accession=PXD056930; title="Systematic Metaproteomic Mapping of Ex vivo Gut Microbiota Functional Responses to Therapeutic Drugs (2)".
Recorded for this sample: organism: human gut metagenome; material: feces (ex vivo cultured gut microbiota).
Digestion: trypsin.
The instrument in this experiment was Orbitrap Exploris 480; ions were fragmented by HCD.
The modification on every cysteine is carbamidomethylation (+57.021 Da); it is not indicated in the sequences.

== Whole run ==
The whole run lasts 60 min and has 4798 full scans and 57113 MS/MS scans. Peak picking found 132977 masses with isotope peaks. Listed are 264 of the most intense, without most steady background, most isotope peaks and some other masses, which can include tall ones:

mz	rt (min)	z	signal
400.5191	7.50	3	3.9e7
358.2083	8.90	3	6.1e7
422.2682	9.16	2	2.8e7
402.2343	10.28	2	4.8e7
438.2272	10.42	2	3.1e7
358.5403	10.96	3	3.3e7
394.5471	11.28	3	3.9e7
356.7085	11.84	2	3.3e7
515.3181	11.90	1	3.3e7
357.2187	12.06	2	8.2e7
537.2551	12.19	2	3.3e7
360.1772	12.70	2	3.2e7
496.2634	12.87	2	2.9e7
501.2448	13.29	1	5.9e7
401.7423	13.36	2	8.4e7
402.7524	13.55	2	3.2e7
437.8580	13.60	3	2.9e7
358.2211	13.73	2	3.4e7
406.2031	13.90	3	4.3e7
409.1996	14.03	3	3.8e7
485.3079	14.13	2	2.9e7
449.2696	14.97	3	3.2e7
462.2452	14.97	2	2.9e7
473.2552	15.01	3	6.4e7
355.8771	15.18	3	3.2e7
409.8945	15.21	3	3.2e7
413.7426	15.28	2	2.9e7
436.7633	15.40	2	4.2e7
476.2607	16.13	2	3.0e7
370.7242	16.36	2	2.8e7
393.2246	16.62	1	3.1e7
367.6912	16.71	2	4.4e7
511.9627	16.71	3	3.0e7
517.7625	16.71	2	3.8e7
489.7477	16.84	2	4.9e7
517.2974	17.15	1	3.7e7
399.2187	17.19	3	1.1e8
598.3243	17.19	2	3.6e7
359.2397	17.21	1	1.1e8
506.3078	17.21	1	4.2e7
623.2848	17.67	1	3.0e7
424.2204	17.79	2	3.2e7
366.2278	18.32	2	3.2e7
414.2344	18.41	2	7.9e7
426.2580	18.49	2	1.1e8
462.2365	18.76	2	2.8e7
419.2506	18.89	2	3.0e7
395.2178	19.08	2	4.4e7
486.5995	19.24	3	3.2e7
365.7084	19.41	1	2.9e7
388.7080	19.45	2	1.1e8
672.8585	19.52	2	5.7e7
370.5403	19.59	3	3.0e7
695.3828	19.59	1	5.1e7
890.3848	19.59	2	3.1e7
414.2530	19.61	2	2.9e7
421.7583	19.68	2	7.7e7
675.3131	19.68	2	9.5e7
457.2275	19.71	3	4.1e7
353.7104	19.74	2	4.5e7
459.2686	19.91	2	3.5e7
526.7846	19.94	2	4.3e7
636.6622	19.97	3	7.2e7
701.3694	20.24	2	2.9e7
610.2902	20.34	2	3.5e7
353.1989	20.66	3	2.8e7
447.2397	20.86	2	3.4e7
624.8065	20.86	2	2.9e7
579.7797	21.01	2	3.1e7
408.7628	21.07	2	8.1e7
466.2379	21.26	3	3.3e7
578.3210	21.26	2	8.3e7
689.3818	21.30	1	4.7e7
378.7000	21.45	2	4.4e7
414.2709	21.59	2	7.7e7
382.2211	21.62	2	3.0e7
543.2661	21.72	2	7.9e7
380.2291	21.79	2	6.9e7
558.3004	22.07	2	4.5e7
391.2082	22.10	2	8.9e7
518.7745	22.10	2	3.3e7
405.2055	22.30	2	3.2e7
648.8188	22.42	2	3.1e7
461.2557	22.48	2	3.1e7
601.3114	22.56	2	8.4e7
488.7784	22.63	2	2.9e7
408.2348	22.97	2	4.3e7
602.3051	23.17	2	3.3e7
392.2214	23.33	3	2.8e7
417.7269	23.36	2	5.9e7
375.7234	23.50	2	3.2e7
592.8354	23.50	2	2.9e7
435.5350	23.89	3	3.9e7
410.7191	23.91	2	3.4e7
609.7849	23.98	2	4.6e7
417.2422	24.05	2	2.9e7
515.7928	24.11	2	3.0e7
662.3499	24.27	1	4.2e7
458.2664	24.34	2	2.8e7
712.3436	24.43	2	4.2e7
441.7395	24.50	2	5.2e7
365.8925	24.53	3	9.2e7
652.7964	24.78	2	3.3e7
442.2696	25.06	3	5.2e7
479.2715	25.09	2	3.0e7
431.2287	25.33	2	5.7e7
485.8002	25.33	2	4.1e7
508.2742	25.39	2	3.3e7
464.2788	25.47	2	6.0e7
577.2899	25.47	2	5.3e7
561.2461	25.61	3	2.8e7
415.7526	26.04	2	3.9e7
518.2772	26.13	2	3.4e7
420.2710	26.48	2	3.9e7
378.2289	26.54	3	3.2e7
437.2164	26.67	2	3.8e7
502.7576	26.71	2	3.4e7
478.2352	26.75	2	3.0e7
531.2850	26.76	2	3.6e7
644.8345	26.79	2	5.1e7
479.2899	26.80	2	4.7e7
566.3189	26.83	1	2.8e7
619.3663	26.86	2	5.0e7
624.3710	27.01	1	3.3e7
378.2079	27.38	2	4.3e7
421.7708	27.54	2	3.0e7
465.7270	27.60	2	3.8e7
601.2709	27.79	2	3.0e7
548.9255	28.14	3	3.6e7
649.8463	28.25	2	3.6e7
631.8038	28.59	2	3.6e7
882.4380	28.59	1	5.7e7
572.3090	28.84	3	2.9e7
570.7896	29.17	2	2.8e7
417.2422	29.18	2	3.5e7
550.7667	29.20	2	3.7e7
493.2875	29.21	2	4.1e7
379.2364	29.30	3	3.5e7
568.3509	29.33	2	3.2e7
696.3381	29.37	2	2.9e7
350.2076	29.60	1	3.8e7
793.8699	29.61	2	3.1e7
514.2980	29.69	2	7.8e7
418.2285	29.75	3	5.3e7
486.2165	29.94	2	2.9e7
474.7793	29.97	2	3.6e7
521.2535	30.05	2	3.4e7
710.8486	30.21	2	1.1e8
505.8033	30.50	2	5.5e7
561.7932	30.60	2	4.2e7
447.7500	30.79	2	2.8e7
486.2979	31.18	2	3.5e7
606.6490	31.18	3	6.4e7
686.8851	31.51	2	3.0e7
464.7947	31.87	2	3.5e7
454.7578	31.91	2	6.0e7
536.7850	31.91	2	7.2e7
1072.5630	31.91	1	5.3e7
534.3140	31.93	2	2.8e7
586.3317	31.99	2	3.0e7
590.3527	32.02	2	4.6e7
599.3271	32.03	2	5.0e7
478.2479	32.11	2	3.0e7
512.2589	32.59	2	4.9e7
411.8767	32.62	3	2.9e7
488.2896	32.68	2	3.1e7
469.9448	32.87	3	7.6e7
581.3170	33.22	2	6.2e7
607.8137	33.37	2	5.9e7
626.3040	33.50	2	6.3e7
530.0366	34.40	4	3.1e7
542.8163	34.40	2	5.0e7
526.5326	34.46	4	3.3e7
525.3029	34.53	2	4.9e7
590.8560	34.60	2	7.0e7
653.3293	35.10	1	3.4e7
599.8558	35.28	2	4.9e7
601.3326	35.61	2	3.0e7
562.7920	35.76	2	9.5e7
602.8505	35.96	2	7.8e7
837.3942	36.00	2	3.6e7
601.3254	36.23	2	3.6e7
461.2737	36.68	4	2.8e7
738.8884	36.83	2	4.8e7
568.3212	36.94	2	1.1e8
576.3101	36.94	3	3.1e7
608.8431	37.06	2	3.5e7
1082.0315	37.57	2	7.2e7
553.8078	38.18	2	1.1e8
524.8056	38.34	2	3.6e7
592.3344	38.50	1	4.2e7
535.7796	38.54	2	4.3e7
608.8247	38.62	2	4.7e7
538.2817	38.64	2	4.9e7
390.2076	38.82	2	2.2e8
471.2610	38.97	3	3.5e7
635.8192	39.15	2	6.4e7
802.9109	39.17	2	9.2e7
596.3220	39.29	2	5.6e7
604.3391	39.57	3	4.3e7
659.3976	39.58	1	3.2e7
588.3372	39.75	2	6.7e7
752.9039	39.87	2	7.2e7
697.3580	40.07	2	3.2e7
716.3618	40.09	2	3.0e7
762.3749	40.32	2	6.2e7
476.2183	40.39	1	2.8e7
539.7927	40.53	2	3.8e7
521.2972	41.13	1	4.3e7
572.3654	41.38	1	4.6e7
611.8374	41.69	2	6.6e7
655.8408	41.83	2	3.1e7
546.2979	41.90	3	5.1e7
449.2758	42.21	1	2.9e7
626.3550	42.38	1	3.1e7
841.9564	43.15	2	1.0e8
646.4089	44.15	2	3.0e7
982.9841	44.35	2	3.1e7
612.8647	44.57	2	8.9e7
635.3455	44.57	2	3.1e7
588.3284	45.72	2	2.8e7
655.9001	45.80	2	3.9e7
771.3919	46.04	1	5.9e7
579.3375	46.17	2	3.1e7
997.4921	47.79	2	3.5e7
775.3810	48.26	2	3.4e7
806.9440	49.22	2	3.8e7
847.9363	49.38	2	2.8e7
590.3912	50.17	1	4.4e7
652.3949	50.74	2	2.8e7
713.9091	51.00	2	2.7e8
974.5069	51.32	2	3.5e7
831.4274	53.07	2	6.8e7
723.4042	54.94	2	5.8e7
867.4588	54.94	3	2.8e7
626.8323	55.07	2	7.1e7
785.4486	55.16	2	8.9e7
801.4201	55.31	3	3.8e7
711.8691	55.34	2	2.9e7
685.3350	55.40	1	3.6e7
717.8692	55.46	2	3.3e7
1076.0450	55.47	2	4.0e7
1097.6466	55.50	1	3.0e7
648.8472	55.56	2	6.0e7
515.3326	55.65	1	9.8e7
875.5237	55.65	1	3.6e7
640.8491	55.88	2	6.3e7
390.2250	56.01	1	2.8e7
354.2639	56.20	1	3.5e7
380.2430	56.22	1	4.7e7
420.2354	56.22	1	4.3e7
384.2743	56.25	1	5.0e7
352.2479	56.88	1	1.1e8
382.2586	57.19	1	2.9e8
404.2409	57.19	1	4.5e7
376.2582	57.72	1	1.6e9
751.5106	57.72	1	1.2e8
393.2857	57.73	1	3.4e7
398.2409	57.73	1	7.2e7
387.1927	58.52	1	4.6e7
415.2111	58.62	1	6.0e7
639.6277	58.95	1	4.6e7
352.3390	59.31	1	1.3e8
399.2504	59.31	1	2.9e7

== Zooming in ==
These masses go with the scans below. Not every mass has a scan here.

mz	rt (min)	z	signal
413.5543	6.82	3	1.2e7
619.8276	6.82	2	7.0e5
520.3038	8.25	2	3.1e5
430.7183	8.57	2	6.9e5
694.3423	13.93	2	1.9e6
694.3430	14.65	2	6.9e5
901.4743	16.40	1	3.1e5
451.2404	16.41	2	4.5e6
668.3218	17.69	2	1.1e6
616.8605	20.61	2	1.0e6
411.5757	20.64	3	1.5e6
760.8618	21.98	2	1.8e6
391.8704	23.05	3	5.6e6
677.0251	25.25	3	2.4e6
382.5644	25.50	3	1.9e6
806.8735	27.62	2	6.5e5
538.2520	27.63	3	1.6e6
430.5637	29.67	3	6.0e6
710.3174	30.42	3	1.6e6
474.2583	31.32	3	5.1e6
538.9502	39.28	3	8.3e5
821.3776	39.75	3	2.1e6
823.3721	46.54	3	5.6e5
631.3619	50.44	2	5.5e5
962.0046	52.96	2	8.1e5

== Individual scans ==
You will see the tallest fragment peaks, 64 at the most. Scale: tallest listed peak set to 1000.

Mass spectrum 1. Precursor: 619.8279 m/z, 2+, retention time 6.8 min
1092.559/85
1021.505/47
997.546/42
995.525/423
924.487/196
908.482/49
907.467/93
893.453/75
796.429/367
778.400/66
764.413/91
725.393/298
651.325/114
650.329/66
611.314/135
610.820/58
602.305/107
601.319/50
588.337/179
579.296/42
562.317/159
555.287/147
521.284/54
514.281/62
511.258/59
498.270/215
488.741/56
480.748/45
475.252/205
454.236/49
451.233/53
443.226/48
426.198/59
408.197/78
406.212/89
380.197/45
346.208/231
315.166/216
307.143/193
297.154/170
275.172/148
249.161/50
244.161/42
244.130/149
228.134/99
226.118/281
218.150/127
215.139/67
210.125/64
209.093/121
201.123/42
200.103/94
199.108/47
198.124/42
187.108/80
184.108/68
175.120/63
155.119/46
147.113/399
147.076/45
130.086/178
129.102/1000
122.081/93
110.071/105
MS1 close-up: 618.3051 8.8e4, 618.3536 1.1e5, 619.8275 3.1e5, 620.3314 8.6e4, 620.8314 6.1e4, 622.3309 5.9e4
Suggested sequence: DKAQAHIEAGAK [confident]
Explained peaks: 110.071 (Imm-H), 129.102 (y1-H2O), 130.086 (y1-NH3), 147.113 (y1), 200.103 (internal-AQ), 201.123 (y2-NH3), 218.150 (y2), 226.118 (b2-H2O), 244.130 (b2), 275.172 (y3), 297.154 (b3-H2O), 315.166 (b3), 346.208 (y4), 408.197 (internal-AQAH), 426.198 (b4-NH3), 443.226 (b4), 451.233 (internal-AHIE), 454.236 (y9-NH3 2+), 475.252 (y5), 498.270 (y10 2+), 511.258 (b10 2+), 562.317 (y11 2+), 588.337 (y6), 610.820 (precursor-H2O 2+), 611.314 (precursor-NH3 2+), 651.325 (b6), 725.393 (y7), 764.413 (b7), 796.429 (y8), 893.453 (b8), 907.467 (y9-NH3), 924.487 (y9), 995.525 (y10), 1021.505 (b10), 1092.559 (b11)

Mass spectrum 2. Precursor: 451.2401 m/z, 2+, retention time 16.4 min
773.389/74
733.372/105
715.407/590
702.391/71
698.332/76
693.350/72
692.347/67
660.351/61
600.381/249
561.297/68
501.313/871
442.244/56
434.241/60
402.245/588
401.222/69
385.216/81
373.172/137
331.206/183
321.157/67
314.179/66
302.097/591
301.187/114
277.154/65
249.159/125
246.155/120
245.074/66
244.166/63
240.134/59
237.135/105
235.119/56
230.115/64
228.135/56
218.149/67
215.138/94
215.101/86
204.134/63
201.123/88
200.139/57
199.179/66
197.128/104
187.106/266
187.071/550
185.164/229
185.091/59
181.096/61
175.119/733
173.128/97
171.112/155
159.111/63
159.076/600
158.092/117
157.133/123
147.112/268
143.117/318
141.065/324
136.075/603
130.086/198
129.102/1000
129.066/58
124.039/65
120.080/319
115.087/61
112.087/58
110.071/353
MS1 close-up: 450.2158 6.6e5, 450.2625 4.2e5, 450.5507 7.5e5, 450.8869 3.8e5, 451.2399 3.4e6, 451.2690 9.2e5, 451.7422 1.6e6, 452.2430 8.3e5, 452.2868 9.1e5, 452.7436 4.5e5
Suggested sequence: GEDVVAGVR [confident]
Explained peaks: 112.087 (Imm-R-NH3), 129.066 (internal-AG), 143.117 (internal-VA-CO), 158.092 (y1-NH3), 159.076 (a2), 171.112 (internal-VA), 175.119 (y1), 187.071 (b2), 187.106 (internal-DV-CO), 215.101 (internal-DV), 228.135 (internal-VAG), 245.074 (internal-ED), 302.097 (b3), 314.179 (y3-NH3), 331.206 (y3), 385.216 (y4-NH3), 402.245 (y4), 501.313 (y5), 600.381 (y6), 715.407 (y7)

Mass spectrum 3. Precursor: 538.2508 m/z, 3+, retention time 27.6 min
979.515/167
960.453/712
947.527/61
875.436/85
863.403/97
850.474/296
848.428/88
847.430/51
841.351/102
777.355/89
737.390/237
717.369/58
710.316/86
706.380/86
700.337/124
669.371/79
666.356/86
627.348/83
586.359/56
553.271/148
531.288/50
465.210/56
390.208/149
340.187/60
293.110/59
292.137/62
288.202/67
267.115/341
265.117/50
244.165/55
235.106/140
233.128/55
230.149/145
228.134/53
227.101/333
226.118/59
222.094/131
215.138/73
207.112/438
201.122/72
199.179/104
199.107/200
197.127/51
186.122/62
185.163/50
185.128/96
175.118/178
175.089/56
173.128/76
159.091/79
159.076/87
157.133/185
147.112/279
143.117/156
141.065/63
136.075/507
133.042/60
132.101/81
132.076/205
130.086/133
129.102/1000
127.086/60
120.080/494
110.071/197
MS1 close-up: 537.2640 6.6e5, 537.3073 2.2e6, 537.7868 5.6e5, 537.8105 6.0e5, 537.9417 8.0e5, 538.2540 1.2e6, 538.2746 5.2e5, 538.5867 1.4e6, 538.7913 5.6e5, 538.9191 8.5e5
Suggested sequence: MYETKPYFYGTGR [confident]
Explained peaks: 120.080 (Imm-F), 136.075 (Imm-Y), 175.118 (y1), 267.115 (a2), 390.208 (y4), 553.271 (y5), 700.337 (y6), 863.403 (y7), 960.453 (y8)

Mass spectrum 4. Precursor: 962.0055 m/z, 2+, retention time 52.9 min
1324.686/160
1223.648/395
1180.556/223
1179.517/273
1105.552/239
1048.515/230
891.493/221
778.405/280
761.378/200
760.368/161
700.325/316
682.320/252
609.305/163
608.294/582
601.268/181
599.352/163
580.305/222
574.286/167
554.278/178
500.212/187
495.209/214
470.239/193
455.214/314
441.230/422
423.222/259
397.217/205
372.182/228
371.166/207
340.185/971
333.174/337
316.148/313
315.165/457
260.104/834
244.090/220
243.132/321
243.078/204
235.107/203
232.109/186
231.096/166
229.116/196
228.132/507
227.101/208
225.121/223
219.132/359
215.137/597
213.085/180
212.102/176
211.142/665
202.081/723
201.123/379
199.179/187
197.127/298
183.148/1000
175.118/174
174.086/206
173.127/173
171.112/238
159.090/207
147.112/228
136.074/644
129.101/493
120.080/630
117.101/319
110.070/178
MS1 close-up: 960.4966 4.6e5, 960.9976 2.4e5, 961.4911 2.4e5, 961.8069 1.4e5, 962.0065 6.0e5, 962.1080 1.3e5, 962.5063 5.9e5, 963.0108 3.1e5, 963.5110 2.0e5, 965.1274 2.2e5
Suggested sequence: VCPIETPEGPNIGLINSL [probable]
Explained peaks: 201.123 (y2-H2O), 219.132 (y2), 232.109 (a2), 260.104 (b2), 315.165 (y3-H2O), 316.148 (y3-NH3), 333.174 (y3), 340.185 (internal-PIE), 441.230 (internal-PIET), 470.239 (b4), 500.212 (internal-CPIE), 608.294 (internal-PEGPNI), 682.320 (b6-H2O), 700.325 (b6), 1223.648 (y12), 1324.686 (y13)

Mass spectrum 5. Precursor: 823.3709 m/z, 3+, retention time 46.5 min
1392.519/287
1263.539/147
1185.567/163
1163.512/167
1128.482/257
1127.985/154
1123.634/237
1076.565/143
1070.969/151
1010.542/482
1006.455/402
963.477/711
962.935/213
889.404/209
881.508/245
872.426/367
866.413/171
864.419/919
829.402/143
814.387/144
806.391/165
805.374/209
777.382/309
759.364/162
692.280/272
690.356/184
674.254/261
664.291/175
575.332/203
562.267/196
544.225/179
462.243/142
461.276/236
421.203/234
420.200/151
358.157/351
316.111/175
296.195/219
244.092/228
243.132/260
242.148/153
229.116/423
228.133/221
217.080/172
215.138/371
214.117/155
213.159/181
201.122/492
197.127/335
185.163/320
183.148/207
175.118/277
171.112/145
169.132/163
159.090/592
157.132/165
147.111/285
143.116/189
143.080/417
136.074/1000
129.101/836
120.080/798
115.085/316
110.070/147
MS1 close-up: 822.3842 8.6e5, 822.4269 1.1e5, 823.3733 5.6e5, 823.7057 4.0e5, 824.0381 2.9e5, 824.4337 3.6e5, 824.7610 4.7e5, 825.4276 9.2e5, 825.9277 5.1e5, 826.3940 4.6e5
Suggested sequence: AAASESFGYNEDQIVSSDVIGMR, carrying a sodium ion in place of a proton (+21.982 Da) at an undetermined site [possible]
Explained peaks: 115.085 (a2), 120.080 (Imm-F), 136.074 (Imm-Y), 143.080 (b2), 175.118 (y1), 214.117 (b3), 575.332 (y5), 664.291 (b7), 690.356 (y6), 759.364 (y7-H2O), 777.382 (y7), 864.419 (y8), 963.477 (y9), 1076.565 (y10), 1127.985 (y20 2+), 1128.482 (y20 2+ 13C), 1163.512 (y21 2+), 1392.519 (b13)

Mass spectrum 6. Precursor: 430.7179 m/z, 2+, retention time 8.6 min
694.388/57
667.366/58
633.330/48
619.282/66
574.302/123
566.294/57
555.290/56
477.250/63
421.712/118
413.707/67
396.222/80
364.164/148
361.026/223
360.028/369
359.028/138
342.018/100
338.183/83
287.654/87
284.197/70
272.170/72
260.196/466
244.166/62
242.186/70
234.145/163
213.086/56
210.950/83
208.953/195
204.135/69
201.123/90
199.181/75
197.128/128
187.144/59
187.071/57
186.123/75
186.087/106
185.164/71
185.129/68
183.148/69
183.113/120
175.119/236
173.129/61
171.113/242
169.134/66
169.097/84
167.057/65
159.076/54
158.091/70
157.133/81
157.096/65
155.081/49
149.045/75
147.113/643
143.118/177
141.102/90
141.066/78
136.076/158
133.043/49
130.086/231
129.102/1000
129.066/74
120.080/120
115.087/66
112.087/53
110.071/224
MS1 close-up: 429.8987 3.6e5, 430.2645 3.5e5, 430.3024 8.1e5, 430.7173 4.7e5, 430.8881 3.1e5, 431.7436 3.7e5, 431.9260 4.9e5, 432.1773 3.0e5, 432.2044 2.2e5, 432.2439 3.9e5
Suggested sequence: QGTPIGCK [probable]
Explained peaks: 129.102 (y1-H2O), 130.086 (y1-NH3), 133.043 (Imm-C(cam)), 147.113 (y1), 158.091 (a2), 186.087 (b2), 287.654 (y5 2+), 364.164 (y3), 421.712 (precursor-H2O 2+), 477.250 (y4), 574.302 (y5)

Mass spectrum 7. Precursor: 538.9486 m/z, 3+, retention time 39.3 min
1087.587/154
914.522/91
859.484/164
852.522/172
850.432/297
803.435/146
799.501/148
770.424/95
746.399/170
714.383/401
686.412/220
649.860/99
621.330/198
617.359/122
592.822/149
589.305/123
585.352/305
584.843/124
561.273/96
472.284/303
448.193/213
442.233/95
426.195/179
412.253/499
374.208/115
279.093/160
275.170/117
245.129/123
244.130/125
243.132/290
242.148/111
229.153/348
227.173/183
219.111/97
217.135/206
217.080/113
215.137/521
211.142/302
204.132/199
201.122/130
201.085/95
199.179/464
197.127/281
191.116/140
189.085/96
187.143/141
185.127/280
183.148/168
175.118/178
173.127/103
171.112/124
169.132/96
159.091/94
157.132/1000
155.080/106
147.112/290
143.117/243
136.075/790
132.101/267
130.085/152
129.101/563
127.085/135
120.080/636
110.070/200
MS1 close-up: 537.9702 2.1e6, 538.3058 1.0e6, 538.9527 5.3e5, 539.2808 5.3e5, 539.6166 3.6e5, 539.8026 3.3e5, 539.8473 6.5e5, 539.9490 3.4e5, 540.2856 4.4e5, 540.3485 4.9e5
Suggested sequence: ELMGPGGGLTIFHGTK [confident]
Explained peaks: 110.070 (Imm-H), 120.080 (Imm-F), 129.101 (y1-H2O), 130.085 (y1-NH3), 147.112 (y1), 215.137 (a2), 243.132 (b2), 442.233 (y4), 589.305 (y5), 592.822 (y12 2+), 621.330 (y13 2+), 803.435 (y7), 1087.587 (y11)

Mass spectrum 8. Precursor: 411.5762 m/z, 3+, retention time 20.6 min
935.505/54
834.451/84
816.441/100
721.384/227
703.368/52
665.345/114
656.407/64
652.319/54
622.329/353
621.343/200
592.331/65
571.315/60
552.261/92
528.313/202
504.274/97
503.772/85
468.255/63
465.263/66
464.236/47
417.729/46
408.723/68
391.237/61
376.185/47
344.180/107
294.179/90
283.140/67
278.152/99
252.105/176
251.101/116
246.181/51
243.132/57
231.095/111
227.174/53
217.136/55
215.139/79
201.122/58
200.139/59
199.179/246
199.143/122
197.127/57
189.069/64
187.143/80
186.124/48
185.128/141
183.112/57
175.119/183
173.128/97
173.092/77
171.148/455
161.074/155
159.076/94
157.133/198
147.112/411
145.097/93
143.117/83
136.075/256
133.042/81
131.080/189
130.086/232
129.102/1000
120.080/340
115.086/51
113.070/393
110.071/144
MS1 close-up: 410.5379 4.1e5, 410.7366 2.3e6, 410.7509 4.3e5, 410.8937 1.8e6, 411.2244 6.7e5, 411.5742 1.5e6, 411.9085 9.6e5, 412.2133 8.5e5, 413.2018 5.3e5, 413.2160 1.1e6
Suggested sequence: ILATLEKDTTK [confident]
Explained peaks: 129.102 (y1-H2O), 130.086 (y1-NH3), 147.112 (y1), 199.179 (a2), 227.174 (b2), 344.180 (internal-TLE), 408.723 (y7-H2O 2+), 417.729 (y7 2+), 464.236 (y4), 468.255 (y8 2+), 503.772 (y9 2+), 504.274 (y9 2+ 13C), 592.331 (y5), 703.368 (y6-H2O), 721.384 (y6), 816.441 (y7-H2O), 834.451 (y7), 935.505 (y8)

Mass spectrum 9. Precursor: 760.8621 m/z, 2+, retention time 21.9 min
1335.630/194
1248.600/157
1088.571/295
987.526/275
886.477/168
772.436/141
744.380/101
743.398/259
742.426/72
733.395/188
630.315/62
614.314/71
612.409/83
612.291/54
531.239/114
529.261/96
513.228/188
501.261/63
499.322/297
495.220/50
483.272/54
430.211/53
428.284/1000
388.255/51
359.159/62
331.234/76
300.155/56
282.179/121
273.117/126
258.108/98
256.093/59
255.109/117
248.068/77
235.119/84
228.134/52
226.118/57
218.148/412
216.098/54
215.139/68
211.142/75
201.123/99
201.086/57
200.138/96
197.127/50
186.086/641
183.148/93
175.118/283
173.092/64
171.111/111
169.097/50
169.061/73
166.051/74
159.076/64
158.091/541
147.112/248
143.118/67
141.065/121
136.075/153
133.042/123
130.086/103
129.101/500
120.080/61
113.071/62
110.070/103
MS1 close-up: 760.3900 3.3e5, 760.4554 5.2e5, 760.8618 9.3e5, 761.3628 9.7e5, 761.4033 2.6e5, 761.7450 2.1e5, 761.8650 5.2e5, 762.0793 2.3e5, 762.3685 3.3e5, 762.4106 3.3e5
Suggested sequence: NASCTTNCLAPIAK [possible]; else NASCTTNCLAPLAK [possible]
Explained peaks (best match): 129.101 (y1-H2O), 130.086 (y1-NH3), 133.042 (Imm-C(cam)), 141.065 (internal-AS-H2O), 147.112 (y1), 158.091 (a2), 159.076 (internal-AS), 169.061 (b2-NH3), 169.097 (internal-AP), 183.148 (internal-PI-CO), 186.086 (b2), 200.138 (y2-H2O), 201.123 (y2-NH3), 211.142 (internal-PI), 216.098 (internal-TN), 218.148 (y2), 248.068 (internal-SC), 255.109 (b3-H2O), 256.093 (b3-NH3), 273.117 (b3), 282.179 (internal-LAP), 331.234 (y3), 428.284 (y4), 499.322 (y5), 612.409 (y6), 772.436 (y7), 886.477 (y8), 987.526 (y9), 1088.571 (y10), 1248.600 (y11), 1335.630 (y12)

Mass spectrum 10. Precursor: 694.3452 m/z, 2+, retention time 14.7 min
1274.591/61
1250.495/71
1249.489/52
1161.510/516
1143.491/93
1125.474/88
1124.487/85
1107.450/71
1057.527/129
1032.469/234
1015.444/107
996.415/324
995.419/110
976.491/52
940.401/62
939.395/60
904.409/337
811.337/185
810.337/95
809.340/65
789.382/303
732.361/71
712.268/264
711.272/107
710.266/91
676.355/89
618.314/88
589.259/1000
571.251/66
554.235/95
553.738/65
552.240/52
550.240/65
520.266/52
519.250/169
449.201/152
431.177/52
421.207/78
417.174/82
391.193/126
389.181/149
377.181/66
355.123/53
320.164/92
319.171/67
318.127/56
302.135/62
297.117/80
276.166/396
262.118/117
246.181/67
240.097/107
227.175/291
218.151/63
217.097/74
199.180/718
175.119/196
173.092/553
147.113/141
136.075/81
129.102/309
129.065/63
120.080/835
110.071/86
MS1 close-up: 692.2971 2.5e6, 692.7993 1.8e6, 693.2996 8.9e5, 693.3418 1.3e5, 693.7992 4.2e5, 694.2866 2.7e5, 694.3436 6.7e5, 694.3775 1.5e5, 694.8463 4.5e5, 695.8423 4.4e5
Suggested sequence: IIEQN[+0.9840]GNVQDTR [confident]
Explained peaks: 175.119 (y1), 199.180 (a2), 227.175 (b2), 276.166 (y2), 391.193 (y3), 519.250 (y4), 618.314 (y5), 732.361 (y6), 789.382 (y7), 904.409 (y8), 1015.444 (y9-NH3), 1032.469 (y9), 1143.491 (y10-H2O), 1161.510 (y10), 1274.591 (y11)

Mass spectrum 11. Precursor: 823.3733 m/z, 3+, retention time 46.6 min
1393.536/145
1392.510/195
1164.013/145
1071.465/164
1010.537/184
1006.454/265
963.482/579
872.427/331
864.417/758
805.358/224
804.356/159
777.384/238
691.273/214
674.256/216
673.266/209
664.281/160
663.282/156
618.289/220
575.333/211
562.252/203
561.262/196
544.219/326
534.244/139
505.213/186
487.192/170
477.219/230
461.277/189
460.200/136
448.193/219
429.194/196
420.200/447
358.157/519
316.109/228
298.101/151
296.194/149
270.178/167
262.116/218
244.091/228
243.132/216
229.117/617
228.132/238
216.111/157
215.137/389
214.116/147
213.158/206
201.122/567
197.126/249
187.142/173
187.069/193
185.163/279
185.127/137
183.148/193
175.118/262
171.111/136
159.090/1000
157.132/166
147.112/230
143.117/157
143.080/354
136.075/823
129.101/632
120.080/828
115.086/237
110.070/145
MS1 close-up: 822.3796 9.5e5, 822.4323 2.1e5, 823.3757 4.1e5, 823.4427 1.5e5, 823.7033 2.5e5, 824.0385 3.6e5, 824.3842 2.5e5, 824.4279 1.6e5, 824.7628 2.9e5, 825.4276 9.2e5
Suggested sequence: AAASESFGYNEDQIVSSDVIGMR + a sodium ion in place of a proton (+21.982 Da) (site open) [possible]
Explained peaks: 115.086 (a2), 120.080 (Imm-F), 136.075 (Imm-Y), 143.080 (b2), 175.118 (y1), 214.116 (b3), 270.178 (internal-VIG), 575.333 (y5), 664.281 (b7), 777.384 (y7), 864.417 (y8), 963.482 (y9), 1392.510 (b13)

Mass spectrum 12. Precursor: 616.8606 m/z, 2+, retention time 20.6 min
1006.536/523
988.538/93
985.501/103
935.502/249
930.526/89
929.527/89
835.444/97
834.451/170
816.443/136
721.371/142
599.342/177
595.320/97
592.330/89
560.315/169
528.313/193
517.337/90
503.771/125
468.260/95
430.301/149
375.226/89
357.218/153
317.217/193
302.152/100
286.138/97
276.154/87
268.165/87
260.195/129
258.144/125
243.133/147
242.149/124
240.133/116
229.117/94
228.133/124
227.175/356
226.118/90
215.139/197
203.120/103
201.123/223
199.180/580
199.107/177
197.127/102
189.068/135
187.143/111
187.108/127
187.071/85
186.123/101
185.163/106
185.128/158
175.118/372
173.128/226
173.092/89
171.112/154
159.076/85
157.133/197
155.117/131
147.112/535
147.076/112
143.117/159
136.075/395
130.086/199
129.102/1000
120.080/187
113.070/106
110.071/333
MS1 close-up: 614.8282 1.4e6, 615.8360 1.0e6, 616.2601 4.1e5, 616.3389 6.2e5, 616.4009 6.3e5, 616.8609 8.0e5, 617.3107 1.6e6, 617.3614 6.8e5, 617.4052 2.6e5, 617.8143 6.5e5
Same neutral mass as scan 8, at another charge and at about the same time. Recurring here: scan 8's b2, y1, y5, y6, y7, y8, y8 2+ and y9 2+.
Suggested sequence: ILATLEKDTTK [confident]
Explained peaks: 129.102 (y1-H2O), 130.086 (y1-NH3), 147.112 (y1), 199.180 (a2), 227.175 (b2), 468.260 (y8 2+), 503.771 (y9 2+), 560.315 (y10 2+), 592.330 (y5), 721.371 (y6), 816.443 (y7-H2O), 834.451 (y7), 935.502 (y8), 988.538 (y9-H2O), 1006.536 (y9)

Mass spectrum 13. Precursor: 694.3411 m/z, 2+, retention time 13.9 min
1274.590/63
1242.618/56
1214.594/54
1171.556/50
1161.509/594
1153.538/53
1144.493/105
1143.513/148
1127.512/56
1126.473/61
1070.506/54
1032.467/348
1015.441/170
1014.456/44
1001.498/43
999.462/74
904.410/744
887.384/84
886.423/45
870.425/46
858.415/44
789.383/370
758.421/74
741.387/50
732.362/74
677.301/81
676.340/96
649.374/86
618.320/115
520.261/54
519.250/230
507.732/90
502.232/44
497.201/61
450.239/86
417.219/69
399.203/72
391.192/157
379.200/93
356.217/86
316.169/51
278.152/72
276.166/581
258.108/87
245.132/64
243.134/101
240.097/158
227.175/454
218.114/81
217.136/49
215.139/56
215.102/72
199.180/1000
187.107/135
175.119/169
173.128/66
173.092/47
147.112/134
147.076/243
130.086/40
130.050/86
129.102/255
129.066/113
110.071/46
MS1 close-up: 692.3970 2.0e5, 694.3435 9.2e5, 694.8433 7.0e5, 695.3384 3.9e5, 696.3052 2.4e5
Same precursor as scan 10. Recurring here: scan 10's y4, y5, y6, y7, y8, y9, y10 and y11.
Suggested sequence: IIEQN[+0.9840]GNVQDTR [confident]
Explained peaks: 175.119 (y1), 199.180 (a2), 215.139 (internal-IE-CO), 227.175 (b2), 240.097 (internal-EQ-H2O), 243.134 (internal-IE), 258.108 (internal-EQ), 276.166 (y2), 356.217 (b3), 391.192 (y3), 507.732 (y9-H2O 2+), 519.250 (y4), 618.320 (y5), 732.362 (y6), 789.383 (y7), 887.384 (y8-NH3), 904.410 (y8), 1014.456 (y9-H2O), 1015.441 (y9-NH3), 1032.467 (y9), 1144.493 (y10-NH3), 1161.509 (y10), 1274.590 (y11)

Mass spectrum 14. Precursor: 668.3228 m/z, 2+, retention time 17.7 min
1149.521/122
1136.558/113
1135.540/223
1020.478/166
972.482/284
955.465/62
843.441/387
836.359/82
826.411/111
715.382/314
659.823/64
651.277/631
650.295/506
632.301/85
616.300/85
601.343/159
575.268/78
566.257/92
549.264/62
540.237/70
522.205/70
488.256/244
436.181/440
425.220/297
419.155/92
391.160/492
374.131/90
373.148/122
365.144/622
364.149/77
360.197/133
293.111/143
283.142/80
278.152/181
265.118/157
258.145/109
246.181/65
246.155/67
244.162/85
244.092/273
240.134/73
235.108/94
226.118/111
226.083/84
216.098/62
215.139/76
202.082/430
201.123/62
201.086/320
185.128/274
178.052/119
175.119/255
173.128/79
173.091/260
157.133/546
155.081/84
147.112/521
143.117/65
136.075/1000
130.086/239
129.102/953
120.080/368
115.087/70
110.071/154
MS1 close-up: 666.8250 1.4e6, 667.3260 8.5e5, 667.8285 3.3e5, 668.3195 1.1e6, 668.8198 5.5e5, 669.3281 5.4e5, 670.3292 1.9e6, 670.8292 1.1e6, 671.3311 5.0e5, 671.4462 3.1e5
Suggested sequence: AEYEQNLQNAR [probable]
Explained peaks: 136.075 (Imm-Y), 173.091 (a2), 175.119 (y1), 201.086 (b2), 246.155 (y2), 360.197 (y3), 364.149 (b3), 488.256 (y4), 601.343 (y5), 715.382 (y6), 826.411 (y7-NH3), 843.441 (y7), 972.482 (y8), 1135.540 (y9)

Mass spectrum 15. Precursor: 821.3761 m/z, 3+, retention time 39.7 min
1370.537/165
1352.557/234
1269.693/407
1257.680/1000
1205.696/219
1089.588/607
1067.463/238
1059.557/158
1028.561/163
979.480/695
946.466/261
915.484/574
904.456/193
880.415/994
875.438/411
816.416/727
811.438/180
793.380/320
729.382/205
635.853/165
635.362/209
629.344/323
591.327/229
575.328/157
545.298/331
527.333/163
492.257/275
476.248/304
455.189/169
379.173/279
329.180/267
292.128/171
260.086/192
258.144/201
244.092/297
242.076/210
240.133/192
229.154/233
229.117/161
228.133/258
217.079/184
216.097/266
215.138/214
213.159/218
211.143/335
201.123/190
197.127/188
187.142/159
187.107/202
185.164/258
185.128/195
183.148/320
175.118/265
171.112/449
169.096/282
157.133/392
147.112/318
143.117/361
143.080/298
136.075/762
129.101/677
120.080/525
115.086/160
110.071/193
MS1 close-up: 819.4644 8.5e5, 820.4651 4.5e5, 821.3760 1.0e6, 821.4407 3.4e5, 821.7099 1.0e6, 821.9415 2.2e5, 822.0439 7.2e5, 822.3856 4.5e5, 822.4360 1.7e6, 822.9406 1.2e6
Suggested sequence: AAASESFGYNEDQIVSSDVIGM[+15.9949]R [probable]
Explained peaks: 115.086 (a2), 120.080 (Imm-F), 136.075 (Imm-Y), 143.080 (b2), 175.118 (y1), 292.128 (internal-SFG), 379.173 (y3), 455.189 (internal-SFGY), 492.257 (y4), 591.327 (y5), 729.382 (y7-CH4SO), 793.380 (y7), 816.416 (y8-CH4SO), 880.415 (y8), 915.484 (y9-CH4SO), 979.480 (y9), 1028.561 (y10-CH4SO), 1370.537 (b13)

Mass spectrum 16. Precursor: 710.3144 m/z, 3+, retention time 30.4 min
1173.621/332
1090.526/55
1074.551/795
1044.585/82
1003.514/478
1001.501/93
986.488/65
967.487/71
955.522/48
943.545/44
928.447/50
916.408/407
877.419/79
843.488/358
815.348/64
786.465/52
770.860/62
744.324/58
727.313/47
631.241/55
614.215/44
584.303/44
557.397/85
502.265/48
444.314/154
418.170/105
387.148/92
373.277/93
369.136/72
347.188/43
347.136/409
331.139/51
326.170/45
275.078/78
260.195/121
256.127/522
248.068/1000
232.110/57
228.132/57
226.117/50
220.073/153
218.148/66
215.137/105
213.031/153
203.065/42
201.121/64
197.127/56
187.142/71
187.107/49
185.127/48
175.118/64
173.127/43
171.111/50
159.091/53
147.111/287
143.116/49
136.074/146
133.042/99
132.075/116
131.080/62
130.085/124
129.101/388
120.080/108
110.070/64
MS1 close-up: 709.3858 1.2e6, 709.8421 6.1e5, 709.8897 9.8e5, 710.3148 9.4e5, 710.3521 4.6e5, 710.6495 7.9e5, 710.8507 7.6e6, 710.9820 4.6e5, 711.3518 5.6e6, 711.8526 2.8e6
Suggested sequence: NCQWSDEELGQHLNAEAK [probable]
Explained peaks: 110.070 (Imm-H), 129.101 (y1-H2O), 130.085 (y1-NH3), 133.042 (Imm-C(cam)), 147.111 (y1), 159.091 (Imm-W), 201.121 (y2-NH3), 218.148 (y2), 275.078 (b2), 347.188 (y3), 770.860 (y14 2+), 967.487 (y9)

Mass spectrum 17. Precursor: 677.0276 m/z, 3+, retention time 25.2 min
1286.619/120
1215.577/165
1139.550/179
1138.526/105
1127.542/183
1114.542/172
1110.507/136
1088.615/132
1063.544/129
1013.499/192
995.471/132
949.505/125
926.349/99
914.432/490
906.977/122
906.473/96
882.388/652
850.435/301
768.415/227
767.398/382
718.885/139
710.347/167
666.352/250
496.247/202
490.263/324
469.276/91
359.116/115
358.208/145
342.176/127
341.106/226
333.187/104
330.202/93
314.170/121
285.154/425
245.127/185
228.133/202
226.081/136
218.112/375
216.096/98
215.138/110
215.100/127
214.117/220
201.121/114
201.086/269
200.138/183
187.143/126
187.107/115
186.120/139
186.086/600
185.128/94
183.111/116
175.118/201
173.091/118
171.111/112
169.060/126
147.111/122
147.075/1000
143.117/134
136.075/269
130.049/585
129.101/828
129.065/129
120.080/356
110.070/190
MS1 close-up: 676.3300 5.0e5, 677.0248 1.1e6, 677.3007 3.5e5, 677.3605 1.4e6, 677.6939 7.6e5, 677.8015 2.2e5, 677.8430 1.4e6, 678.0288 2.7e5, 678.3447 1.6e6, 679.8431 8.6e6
Suggested sequence: GQVLAKPGTVHPHNVFEAQ [probable]
Explained peaks: 110.070 (Imm-H), 120.080 (Imm-F), 129.065 (y1-H2O), 130.049 (y1-NH3), 147.075 (y1), 169.060 (b2-NH3), 186.086 (b2), 201.086 (y2-NH3), 218.112 (y2), 285.154 (b3), 469.276 (b5), 718.885 (b14 2+), 768.415 (b15 2+), 906.473 (b17 2+), 906.977 (b17 2+ 13C), 1088.615 (b11)

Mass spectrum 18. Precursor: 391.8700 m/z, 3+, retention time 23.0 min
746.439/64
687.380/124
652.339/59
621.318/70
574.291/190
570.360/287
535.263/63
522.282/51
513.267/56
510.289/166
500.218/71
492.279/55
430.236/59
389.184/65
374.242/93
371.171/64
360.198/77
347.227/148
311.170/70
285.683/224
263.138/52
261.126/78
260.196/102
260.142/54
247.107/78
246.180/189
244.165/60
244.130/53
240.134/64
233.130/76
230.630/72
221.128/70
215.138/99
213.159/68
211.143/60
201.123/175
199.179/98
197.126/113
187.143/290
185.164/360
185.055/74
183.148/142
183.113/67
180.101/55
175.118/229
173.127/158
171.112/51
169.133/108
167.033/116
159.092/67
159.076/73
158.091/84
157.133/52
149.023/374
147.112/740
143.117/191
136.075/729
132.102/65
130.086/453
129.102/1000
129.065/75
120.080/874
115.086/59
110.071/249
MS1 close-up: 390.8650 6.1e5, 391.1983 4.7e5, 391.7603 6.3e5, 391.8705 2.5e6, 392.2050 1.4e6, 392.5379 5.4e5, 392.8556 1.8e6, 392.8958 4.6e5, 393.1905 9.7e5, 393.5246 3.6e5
Suggested sequence: MKEFQYTVK [confident]
Explained peaks: 120.080 (Imm-F), 129.102 (y1-H2O), 130.086 (y1-NH3), 136.075 (Imm-Y), 147.112 (y1), 246.180 (y2), 260.142 (b2), 347.227 (y3), 371.171 (b3-H2O), 389.184 (b3), 492.279 (y4-H2O), 510.289 (y4), 513.267 (y8-NH3 2+), 621.318 (y5-NH3)

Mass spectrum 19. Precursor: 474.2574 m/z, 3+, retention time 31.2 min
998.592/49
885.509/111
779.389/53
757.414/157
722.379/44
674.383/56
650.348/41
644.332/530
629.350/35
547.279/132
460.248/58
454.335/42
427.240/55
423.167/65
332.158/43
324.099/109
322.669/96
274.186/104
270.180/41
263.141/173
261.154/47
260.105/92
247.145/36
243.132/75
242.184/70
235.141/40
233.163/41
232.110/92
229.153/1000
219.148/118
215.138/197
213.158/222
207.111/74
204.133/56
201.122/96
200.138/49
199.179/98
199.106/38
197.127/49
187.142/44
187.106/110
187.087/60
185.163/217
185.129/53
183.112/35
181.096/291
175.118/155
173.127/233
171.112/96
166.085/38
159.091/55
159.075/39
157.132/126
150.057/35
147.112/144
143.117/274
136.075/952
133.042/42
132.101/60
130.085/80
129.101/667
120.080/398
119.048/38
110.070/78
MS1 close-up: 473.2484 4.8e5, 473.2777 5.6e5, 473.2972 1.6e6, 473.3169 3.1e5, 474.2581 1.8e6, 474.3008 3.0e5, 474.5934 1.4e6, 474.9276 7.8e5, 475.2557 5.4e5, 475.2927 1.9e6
Suggested sequence: YCVIKLPSGEVR [confident]
Explained peaks: 133.042 (Imm-C(cam)), 136.075 (Imm-Y), 175.118 (y1), 274.186 (y2), 322.669 (y6 2+), 324.099 (b2), 423.167 (b3), 454.335 (internal-VIKL), 460.248 (y4), 547.279 (y5), 629.350 (y11 2+), 644.332 (y6), 757.414 (y7), 885.509 (y8), 998.592 (y9)

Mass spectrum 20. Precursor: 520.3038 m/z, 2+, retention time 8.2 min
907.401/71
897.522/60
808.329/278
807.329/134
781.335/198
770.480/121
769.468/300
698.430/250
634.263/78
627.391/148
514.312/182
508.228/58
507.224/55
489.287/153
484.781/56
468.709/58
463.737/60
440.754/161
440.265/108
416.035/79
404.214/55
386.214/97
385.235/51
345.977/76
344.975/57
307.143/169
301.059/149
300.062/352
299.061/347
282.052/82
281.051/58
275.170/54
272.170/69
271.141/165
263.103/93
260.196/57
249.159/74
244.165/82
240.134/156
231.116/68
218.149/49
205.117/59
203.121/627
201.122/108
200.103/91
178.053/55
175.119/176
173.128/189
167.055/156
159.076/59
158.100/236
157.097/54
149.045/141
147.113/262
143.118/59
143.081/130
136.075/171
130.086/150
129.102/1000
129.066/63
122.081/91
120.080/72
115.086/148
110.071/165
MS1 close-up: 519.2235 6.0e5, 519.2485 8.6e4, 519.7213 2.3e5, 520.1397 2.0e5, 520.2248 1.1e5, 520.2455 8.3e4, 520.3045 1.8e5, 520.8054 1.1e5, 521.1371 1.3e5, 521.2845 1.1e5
Suggested sequence: AAQAAIKNPR [confident]
Explained peaks: 115.086 (a2), 143.081 (b2), 175.119 (y1), 271.141 (b3), 272.170 (y2), 385.235 (y7 2+), 386.214 (y3), 440.754 (y8-NH3 2+), 484.781 (y9 2+), 514.312 (y4), 627.391 (y5), 698.430 (y6), 769.468 (y7), 897.522 (y8)

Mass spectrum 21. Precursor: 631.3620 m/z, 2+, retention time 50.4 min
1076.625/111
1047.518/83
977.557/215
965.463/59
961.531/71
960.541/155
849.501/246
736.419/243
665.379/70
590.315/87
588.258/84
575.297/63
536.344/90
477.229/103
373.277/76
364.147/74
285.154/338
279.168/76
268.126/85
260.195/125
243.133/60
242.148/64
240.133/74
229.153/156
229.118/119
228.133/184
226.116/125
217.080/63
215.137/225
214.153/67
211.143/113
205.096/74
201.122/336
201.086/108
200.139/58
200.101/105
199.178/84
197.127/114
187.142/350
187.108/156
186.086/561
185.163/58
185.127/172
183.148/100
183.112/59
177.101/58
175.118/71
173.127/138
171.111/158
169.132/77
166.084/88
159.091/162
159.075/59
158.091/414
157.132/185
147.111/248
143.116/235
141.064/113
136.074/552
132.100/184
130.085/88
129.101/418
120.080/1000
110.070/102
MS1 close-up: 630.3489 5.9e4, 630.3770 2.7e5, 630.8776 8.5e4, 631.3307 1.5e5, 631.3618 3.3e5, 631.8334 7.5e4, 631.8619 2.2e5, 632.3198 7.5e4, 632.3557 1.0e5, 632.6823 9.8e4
Suggested sequence: NAVQIAEYLIK [possible]; else NAVQIAEYLLK [possible]
Explained peaks (best match): 129.101 (y1-H2O), 130.085 (y1-NH3), 136.074 (Imm-Y), 147.111 (y1), 158.091 (a2), 186.086 (b2), 260.195 (y2), 268.126 (b3-NH3), 285.154 (b3), 364.147 (internal-AEY), 373.277 (y3), 477.229 (internal-IAEY), 536.344 (y4), 665.379 (y5), 736.419 (y6), 849.501 (y7), 960.541 (y8-NH3), 977.557 (y8), 1076.625 (y9)

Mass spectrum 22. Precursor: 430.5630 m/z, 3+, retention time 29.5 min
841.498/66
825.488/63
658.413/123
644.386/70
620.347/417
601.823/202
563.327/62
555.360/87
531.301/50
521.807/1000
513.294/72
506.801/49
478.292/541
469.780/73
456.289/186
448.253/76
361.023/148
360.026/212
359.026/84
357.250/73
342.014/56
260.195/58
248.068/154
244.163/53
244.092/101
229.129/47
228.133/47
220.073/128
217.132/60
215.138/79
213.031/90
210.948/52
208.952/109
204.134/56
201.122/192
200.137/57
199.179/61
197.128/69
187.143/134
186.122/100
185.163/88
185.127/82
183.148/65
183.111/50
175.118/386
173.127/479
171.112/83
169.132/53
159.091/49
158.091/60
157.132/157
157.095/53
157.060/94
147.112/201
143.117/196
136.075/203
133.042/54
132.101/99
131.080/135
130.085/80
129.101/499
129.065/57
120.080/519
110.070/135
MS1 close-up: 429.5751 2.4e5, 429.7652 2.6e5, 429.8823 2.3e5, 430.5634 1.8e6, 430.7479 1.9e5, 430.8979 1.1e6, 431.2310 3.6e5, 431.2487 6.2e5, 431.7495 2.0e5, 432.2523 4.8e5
Suggested sequence: SCSPFRVPIAR [confident]
Explained peaks: 120.080 (Imm-F), 133.042 (Imm-C(cam)), 158.091 (y1-NH3), 175.118 (y1), 220.073 (a2), 229.129 (y2-NH3), 248.068 (b2), 456.289 (y4), 469.780 (y8-NH3 2+), 478.292 (y8 2+), 513.294 (y9-NH3 2+), 521.807 (y9 2+), 555.360 (y5), 601.823 (y10 2+), 841.498 (y7-NH3)

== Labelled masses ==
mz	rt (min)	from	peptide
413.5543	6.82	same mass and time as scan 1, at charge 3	DKAQAHIEAGAK
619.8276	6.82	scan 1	DKAQAHIEAGAK
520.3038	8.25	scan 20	AAQAAIKNPR
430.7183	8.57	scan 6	QGTPIGCK
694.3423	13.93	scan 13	IIEQN[+0.9840]GNVQDTR
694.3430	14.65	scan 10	IIEQN[+0.9840]GNVQDTR
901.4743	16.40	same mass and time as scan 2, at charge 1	GEDVVAGVR
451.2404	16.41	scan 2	GEDVVAGVR
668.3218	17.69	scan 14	AEYEQNLQNAR
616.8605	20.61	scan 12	ILATLEKDTTK
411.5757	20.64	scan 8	ILATLEKDTTK
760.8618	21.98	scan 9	NASCTTNCLAPIAK (I or L uncertain)
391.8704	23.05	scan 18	MKEFQYTVK
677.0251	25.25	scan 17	GQVLAKPGTVHPHNVFEAQ
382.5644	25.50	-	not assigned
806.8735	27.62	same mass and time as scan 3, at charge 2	MYETKPYFYGTGR
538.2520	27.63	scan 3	MYETKPYFYGTGR
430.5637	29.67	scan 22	SCSPFRVPIAR
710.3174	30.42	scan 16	NCQWSDEELGQHLNAEAK
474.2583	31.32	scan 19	YCVIKLPSGEVR
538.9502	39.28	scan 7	ELMGPGGGLTIFHGTK
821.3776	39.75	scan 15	AAASESFGYNEDQIVSSDVIGM[+15.9949]R
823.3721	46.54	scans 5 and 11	AAASESFGYNEDQIVSSDVIGMR + a sodium ion in place of a proton (+21.982 Da) (site open) (only a guess)
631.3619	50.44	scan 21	NAVQIAEYLIK (I or L uncertain)
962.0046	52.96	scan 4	VCPIETPEGPNIGLINSL